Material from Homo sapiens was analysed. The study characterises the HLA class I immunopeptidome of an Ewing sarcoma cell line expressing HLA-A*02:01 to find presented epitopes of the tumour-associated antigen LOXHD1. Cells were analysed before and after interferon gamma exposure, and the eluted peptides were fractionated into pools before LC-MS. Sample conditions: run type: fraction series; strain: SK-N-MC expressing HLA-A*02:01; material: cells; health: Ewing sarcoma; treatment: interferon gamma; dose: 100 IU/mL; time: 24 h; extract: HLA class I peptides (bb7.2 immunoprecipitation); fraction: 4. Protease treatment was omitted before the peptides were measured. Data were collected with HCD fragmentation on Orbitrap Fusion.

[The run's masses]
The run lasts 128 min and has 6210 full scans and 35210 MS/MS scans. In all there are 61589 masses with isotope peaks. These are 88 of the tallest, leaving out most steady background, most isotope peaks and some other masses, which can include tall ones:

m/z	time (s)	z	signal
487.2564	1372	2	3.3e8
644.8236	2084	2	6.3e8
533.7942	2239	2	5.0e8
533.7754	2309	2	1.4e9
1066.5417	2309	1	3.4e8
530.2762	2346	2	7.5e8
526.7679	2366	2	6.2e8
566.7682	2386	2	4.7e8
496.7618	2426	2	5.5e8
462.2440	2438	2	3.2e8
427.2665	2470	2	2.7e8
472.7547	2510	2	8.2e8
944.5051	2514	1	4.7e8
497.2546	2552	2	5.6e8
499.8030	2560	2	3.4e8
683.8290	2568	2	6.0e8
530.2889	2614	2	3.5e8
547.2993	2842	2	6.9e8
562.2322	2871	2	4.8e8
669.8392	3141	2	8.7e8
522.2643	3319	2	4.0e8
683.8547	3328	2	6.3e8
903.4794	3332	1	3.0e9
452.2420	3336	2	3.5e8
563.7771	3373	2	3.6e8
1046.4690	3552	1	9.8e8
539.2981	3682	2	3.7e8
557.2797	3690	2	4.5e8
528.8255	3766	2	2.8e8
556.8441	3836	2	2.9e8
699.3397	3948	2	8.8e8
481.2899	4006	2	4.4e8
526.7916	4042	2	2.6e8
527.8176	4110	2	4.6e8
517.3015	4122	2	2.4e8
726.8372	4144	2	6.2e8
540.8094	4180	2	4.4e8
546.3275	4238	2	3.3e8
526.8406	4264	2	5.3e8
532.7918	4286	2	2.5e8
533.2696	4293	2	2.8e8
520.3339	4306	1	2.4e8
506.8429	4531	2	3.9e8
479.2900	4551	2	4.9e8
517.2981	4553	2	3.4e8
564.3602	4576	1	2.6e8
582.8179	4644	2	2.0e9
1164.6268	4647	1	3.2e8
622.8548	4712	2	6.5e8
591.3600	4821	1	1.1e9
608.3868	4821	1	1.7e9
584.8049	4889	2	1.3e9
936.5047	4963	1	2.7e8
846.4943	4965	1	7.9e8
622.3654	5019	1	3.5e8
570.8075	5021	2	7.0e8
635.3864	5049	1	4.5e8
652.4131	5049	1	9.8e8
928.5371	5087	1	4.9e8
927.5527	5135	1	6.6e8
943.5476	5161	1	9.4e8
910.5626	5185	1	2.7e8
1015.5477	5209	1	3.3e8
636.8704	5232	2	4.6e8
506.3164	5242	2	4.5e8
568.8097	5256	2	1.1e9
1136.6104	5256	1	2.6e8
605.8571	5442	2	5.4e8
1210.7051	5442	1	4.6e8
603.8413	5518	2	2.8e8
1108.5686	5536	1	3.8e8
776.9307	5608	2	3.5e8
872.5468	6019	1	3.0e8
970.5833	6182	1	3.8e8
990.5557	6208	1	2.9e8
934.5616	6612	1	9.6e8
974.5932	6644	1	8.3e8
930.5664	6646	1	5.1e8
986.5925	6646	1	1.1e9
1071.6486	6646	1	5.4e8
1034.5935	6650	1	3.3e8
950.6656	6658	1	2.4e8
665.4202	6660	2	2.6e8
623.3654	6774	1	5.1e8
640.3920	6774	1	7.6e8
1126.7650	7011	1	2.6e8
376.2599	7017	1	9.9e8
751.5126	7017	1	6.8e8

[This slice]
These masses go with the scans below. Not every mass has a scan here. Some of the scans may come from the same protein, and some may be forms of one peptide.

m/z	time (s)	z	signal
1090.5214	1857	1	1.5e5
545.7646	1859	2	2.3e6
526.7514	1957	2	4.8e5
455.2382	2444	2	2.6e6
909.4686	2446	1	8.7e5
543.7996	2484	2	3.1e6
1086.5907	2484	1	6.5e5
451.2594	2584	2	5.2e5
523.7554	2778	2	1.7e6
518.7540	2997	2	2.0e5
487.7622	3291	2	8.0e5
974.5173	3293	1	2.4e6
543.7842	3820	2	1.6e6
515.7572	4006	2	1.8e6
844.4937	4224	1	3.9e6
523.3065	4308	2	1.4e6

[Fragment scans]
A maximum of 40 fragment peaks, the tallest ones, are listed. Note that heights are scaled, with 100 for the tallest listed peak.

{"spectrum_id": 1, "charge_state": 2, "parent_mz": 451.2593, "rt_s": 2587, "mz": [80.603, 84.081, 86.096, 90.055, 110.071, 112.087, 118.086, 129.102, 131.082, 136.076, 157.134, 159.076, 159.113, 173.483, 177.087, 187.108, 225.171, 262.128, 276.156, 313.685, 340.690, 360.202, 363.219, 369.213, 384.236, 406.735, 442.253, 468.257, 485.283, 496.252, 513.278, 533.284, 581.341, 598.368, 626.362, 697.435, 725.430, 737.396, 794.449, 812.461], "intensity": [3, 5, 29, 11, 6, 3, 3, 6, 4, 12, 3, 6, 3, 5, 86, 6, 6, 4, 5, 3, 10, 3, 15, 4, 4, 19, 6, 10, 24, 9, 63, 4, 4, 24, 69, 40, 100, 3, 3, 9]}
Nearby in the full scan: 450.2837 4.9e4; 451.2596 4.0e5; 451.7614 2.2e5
Peak assignments: 90.06 is y1 +A, 177.09 is y2 +S, 276.16 is y3 +V, 384.24 is b4, 513.28 is b5 +E, 626.36 is b6 +I, 313.69 is b6^2, 725.43 is b7 +V, 363.22 is b7^2, 812.46 is b8 +S, 406.74 is b8^2, 159.08 is y2-H2O, 496.25 is b5-NH3, 794.45 is b8-H2O, 485.28 is a5, 598.37 is a6, 697.44 is a7, 442.25 is p-H2O^2, 159.11 is int. VS-CO, 187.11 is int. VS, 86.10 is immonium L/I, 112.09 is immonium R-NH3
Interpretation: RLGGEIVSA (medium, 75%) / RVQELVSA (very low, 15%) / RLQDIVSA (very low, 5%)

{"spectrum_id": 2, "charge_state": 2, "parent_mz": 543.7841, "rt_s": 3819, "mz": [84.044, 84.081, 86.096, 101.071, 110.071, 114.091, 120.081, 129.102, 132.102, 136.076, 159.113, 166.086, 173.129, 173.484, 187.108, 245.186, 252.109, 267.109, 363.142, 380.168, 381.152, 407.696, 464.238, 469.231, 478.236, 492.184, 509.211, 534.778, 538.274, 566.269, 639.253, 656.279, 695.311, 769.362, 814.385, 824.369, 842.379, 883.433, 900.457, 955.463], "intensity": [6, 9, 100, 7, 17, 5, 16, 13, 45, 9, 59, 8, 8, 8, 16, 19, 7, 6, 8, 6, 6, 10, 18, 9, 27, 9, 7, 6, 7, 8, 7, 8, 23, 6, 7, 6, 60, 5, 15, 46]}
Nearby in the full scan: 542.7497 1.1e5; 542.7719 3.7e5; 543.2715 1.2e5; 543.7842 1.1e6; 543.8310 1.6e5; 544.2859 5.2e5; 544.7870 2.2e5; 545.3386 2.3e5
Peak assignments: 132.10 is y1 +L, 245.19 is y2 +L, 900.46 is y7, 187.11 is b2 +SV, 566.27 is b5 +QNH, 695.31 is b6 +E, 842.38 is b7 +F, 955.46 is b8 +L, 478.24 is b8^2, 114.09 is y1-H2O, 883.43 is y7-NH3, 824.37 is b7-H2O, 469.23 is b8-H2O^2, 159.11 is a2, 538.27 is a5, 814.39 is a7, 534.78 is p-H2O^2, 252.11 is int. NH, 267.11 is int. HE, 363.14 is int. NHE-H2O, 380.17 is int. QNH, 381.15 is int. NHE, 509.21 is int. QNHE, 84.04 is immonium E-H2O, 86.10 is immonium L/I, 101.07 is immonium Q, 110.07 is immonium H, 120.08 is immonium F
Interpretation: SVQNHEFLL (high, 99%)

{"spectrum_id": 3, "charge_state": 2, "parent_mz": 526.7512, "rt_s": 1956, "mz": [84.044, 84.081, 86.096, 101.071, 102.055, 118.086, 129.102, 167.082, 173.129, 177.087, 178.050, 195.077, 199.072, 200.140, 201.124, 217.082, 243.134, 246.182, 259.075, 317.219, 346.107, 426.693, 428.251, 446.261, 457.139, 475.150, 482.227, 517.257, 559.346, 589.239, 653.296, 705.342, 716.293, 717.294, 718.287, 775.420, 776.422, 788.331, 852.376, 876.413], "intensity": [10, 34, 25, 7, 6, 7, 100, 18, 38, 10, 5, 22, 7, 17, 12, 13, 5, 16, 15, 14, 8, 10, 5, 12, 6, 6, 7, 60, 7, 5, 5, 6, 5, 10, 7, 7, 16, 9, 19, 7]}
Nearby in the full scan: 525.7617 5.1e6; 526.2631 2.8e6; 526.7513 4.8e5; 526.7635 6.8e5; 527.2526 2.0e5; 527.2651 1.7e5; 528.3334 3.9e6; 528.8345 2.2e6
Peak assignments: 177.09 is y2 +SA, 705.34 is y7, 852.38 is y8 +M[Oxidation], 426.69 is y8^2, 201.12 is b2 +SI, 876.41 is b8, 482.23 is b9^2 +S, 173.13 is a2, 84.08 is immonium K-NH3, 86.10 is immonium L/I
Interpretation: SIM[Oxidation]DGKDLSA (fairly high, 90%)
Looks chimeric with: QM[Oxidation]SEIEAKV, 2+, precursor 525.76. Ions: 118.09 is y1, 246.18 is y2, 317.22 is y3, 446.26 is y4, 559.35 is y5, 775.42 is y7

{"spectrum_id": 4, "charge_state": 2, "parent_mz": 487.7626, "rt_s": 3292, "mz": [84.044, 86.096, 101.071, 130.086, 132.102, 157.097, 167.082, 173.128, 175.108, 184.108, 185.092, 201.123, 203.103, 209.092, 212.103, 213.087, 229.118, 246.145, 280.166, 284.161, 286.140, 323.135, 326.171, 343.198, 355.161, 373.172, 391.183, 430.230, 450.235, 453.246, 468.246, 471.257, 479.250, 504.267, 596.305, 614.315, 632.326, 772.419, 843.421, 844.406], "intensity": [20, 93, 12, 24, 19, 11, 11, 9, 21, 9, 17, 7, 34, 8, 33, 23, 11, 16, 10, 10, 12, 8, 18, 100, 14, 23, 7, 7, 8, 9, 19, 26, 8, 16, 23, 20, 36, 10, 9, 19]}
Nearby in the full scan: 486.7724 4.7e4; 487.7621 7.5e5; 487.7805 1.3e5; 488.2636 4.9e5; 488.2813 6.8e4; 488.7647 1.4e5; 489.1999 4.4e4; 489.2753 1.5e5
Peak assignments: 132.10 is y1 +L, 246.15 is y2 +N, 343.20 is y3 +P, 471.26 is y4 +Q, 772.42 is y7 +TSI, 203.10 is b2 +TT, 391.18 is b4 +TS, 504.27 is b5 +I, 632.33 is b6 +Q, 843.42 is b8 +PN, 229.12 is y2-NH3, 326.17 is y3-NH3, 453.25 is y4-H2O, 185.09 is b2-H2O, 286.14 is b3-H2O, 373.17 is b4-H2O, 614.32 is b6-H2O, 175.11 is a2, 479.25 is p-NH3^2, 173.13 is int. SI-CO, 184.11 is int. PN-CO, 201.12 is int. SI, 212.10 is int. PN, 430.23 is int. TSIQ, 84.04 is immonium Q-NH3, 86.10 is immonium L/I, 101.07 is immonium Q
Interpretation: TTTSIQPNL (high, 99%)

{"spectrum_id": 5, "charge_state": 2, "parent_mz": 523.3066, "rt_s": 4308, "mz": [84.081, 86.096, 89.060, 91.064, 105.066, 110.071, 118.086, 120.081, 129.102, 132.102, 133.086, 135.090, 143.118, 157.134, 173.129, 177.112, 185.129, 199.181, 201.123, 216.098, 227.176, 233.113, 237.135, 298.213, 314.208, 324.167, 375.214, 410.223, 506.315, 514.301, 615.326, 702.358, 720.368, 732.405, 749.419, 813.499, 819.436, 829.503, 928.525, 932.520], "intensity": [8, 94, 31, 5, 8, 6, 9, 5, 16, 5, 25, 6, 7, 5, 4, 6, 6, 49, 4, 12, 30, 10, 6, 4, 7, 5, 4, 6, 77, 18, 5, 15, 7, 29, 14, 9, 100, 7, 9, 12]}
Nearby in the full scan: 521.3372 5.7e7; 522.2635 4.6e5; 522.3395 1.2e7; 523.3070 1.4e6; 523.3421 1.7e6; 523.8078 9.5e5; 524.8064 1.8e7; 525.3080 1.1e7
Peak assignments: 118.09 is y1 +V, 233.11 is y2 +D, 732.41 is y6, 819.44 is y7 +S, 410.22 is y7^2, 932.52 is y8 +L, 227.18 is b2 +LL, 314.21 is b3 +S, 813.50 is b7, 928.53 is b8 +D, 199.18 is a2, 514.30 is p-H2O^2, 173.13 is int. LS-CO, 201.12 is int. LS, 615.33 is int. PRFVD, 86.10 is immonium L/I, 120.08 is immonium F
Interpretation: LLSPRFVDV (high, 99%)

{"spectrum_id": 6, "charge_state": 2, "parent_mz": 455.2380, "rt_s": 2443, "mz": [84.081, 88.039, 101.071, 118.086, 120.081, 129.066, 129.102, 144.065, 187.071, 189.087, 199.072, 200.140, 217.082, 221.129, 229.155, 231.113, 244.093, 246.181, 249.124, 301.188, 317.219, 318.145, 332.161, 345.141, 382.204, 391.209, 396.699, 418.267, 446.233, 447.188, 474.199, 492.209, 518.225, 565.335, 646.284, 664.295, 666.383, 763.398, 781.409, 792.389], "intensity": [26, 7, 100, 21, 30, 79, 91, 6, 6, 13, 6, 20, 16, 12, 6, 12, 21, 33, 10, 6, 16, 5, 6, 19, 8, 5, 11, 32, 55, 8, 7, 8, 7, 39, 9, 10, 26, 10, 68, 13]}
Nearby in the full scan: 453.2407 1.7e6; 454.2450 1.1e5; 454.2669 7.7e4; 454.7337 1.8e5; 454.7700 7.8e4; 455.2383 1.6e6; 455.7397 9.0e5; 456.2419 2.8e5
Peak assignments: 118.09 is y1 +V, 246.18 is y2 +K, 317.22 is y3 +A, 418.27 is y4 +T, 565.34 is y5 +F, 666.38 is y6 +T, 781.41 is y7 +D, 391.21 is y7^2, 129.07 is b2 +GA, 244.09 is b3 +D, 345.14 is b4 +T, 492.21 is b5 +F, 664.30 is b7 +TA, 792.39 is b8 +K, 396.70 is b8^2, 229.16 is y2-NH3, 763.40 is y7-H2O, 382.20 is y7-H2O^2, 474.20 is b5-H2O, 646.28 is b7-H2O, 101.07 is a2, 446.23 is p-H2O^2, 187.07 is int. AD, 189.09 is int. DT-CO, 199.07 is int. DT-H2O, 200.14 is int. AK, 217.08 is int. DT, 221.13 is int. TF-CO, 231.11 is int. TF-H2O, 249.12 is int. TF, 301.19 is int. TAK, 84.08 is immonium K-NH3, 88.04 is immonium D, 120.08 is immonium F
Interpretation: GADTFTAKV (high, 99%)

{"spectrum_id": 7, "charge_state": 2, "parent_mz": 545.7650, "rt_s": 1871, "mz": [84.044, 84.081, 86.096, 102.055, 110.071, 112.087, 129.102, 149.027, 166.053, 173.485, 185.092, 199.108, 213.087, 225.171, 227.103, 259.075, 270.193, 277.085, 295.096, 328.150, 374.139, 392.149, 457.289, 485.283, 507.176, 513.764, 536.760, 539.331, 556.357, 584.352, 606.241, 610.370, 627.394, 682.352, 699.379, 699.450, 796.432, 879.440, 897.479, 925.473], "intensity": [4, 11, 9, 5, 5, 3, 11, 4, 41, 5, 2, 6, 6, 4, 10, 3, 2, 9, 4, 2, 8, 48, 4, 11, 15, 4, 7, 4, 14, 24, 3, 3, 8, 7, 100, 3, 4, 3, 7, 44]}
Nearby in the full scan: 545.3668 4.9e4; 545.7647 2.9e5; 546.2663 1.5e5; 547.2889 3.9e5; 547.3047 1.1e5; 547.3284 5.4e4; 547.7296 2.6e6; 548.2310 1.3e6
Peak assignments: 166.05 is y1 +M[Oxidation], 295.10 is y2 +E, 392.15 is y3 +P, 507.18 is y4 +D, 606.24 is y5 +V, 270.19 is b2 +RL, 485.28 is b4 +SQ, 584.35 is b5 +V, 699.38 is b6 +D, 796.43 is b7 +P, 925.47 is b8 +E, 277.09 is y2-H2O, 328.15 is y3-CH4SO, 374.14 is y3-H2O, 682.35 is b6-NH3, 457.29 is a4, 556.36 is a5, 897.48 is a8, 513.76 is p-CH4SO^2, 536.76 is p-H2O^2, 185.09 is int. DP-CO, 199.11 is int. PE-CO, 213.09 is int. DP, 227.10 is int. PE, 84.04 is immonium E-H2O, 86.10 is immonium L/I, 102.06 is immonium E, 112.09 is immonium R-NH3
Interpretation: RLSQVDPEM[Oxidation] (high, 99%)

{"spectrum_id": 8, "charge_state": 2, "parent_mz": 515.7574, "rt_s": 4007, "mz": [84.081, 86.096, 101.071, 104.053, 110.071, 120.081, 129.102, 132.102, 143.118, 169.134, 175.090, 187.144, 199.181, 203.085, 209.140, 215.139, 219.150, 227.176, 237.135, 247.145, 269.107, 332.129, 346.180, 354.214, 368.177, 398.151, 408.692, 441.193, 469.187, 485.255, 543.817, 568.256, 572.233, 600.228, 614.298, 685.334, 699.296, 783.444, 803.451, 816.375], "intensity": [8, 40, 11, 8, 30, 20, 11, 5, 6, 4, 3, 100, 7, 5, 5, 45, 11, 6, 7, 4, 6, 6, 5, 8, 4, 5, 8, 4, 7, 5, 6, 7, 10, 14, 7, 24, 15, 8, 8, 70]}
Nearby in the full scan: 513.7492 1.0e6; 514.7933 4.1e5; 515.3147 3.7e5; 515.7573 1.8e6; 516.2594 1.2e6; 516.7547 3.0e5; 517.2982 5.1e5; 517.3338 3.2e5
Peak assignments: 354.21 is y3 +HVV, 485.26 is y4 +M, 614.30 is y5 +E, 685.33 is y6 +A, 816.38 is y7 +M, 408.69 is y7^2, 215.14 is b2 +TL, 346.18 is b3 +M, 187.14 is a2, 175.09 is int. MA-CO, 203.09 is int. MA, 209.14 is int. HV-CO, 237.14 is int. HV, 269.11 is int. MH, 332.13 is int. MAE, 368.18 is int. MHV, 398.15 is int. EMH, 469.19 is int. AEMH, 86.10 is immonium L/I, 104.05 is immonium M, 110.07 is immonium H
Interpretation: TLMAEMHVV (high, 99%)

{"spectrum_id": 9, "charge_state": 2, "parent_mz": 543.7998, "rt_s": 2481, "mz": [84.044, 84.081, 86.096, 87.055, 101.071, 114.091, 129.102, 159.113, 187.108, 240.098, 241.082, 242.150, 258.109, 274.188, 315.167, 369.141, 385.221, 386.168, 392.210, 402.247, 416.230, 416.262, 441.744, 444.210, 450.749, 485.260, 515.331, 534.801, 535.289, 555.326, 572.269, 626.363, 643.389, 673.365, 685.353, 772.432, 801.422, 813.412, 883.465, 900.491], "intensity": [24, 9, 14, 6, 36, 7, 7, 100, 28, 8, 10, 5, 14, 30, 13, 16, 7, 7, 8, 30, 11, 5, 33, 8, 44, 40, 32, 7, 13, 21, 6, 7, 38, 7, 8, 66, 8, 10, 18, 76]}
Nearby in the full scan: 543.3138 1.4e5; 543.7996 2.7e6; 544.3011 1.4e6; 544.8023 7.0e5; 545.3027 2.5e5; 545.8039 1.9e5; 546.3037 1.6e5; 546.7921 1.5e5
Peak assignments: 274.19 is y2 +RV, 402.25 is y3 +Q, 515.33 is y4 +L, 643.39 is y5 +Q, 772.43 is y6 +E, 900.49 is y7 +Q, 450.75 is y7^2, 187.11 is b2 +SV, 315.17 is b3 +Q, 444.21 is b4 +E, 572.27 is b5 +Q, 685.35 is b6 +L, 813.41 is b7 +Q, 485.26 is b8^2 +R, 385.22 is y3-NH3, 626.36 is y5-NH3, 883.47 is y7-NH3, 441.74 is y7-H2O^2, 159.11 is a2, 535.29 is p-NH3^2, 240.10 is int. QE-H2O, 242.15 is int. QL, 258.11 is int. QE, 386.17 is int. QEQ, 84.04 is immonium E-H2O, 86.10 is immonium L/I, 101.07 is immonium Q
Interpretation: SVQEQLQRV (high, 99%)

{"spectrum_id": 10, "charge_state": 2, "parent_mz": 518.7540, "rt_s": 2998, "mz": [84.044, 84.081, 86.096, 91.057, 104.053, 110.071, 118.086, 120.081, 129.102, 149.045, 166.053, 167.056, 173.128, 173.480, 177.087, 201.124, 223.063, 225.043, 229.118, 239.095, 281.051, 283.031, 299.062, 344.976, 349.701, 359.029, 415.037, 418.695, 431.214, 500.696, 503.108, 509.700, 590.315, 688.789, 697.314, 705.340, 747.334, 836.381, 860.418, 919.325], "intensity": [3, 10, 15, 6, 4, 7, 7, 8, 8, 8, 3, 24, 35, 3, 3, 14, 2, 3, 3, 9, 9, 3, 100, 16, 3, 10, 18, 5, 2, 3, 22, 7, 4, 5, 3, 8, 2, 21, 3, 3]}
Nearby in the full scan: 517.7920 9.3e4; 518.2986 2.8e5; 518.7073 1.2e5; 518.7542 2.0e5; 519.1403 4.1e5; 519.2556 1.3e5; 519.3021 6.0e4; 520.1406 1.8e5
Relative to scan 3, this peptide measures about 15.99 Da lighter. Recurring here: that scan's b2, y2 and y7. Shifted by that mass, divided by the ion's charge: that scan's b8 to 860.42, y8 to 836.38, y8^2 to 418.70.
Peak assignments: 177.09 is y2 +SA, 590.32 is y6, 705.34 is y7 +D, 836.38 is y8 +M, 418.70 is y8^2, 201.12 is b2 +SI, 747.33 is b7, 860.42 is b8 +L, 173.13 is a2, 84.08 is immonium K-NH3, 86.10 is immonium L/I, 104.05 is immonium M
Interpretation: SIMDGKDLSA (high, 99%)

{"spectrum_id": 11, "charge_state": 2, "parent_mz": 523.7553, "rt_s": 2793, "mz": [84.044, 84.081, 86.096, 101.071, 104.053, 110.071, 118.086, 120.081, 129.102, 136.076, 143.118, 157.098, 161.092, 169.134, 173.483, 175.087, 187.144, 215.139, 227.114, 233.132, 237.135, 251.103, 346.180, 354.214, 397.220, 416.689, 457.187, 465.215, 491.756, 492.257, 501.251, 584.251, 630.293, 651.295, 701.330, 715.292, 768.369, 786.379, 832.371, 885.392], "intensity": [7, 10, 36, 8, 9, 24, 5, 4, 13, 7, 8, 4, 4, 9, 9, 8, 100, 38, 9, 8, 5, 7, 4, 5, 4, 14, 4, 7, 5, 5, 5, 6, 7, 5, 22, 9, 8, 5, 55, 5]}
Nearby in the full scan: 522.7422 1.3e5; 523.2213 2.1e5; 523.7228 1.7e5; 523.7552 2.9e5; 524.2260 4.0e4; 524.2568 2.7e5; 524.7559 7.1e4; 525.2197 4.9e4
Relative to scan 8, the neutral mass is about 16.00 Da heavier. Shared peaks include scan 8's b2, b3 and y3. Moved by the same mass, divided by the ion's charge: scan 8's y4 to 501.25, y5 to 630.29, y6 to 701.33, y7 to 832.37, y7^2 to 416.69.
Peak assignments: 118.09 is y1 +V, 354.21 is y3 +HV, 501.25 is y4 +M[Oxidation], 630.29 is y5 +E, 701.33 is y6 +A, 832.37 is y7 +M, 416.69 is y7^2, 215.14 is b2 +TL, 346.18 is b3 +M, 465.22 is b8^2, 768.37 is y7-CH4SO, 187.14 is a2, 491.76 is p-CH4SO^2, 237.14 is int. HV, 84.04 is immonium E-H2O, 86.10 is immonium L/I, 104.05 is immonium M, 110.07 is immonium H, 492.26 is p-CH4SO^2 isotope
Interpretation: TLMAEM[Oxidation]HVV (high, 99%)

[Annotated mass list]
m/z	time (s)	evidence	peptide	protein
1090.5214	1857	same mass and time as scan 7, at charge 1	RLSQVDPEM[Oxidation]	TRIT1
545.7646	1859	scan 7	RLSQVDPEM[Oxidation]	TRIT1
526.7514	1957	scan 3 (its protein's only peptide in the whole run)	SIM[Oxidation]DGKDLSA	ASRGL1 (rests on one peptide)
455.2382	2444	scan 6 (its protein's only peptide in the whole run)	GADTFTAKV	MRPL15 (rests on one peptide)
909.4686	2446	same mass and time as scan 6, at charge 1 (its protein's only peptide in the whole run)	GADTFTAKV	MRPL15 (rests on one peptide)
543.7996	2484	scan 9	SVQEQLQRV	BPTF
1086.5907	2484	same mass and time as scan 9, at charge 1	SVQEQLQRV	BPTF
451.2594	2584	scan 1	RLGGEIVSA (uncertain)	TRIT1, if the peptide is right
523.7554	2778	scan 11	TLMAEM[Oxidation]HVV	BPTF
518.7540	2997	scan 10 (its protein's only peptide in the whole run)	SIMDGKDLSA	ASRGL1 (rests on one peptide)
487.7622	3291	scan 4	TTTSIQPNL	BPTF
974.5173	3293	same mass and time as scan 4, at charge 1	TTTSIQPNL	BPTF
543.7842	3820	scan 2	SVQNHEFLL	AHCTF1
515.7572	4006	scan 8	TLMAEMHVV	BPTF
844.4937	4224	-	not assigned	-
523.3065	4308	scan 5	LLSPRFVDV	AHCTF1

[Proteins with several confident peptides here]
- Scans 2 and 5: 2 peptides of Protein ELYS (AHCTF1, Q8WYP5). These scans cover residues 526-534 and 947-955 of its 2266 residues.
- Scans 4, 8, 9 and 11: 3 peptides of Nucleosome-remodeling factor subunit BPTF (BPTF, Q12830). These scans cover residues 281-289, 699-707 and 2622-2630 of its 3046 residues.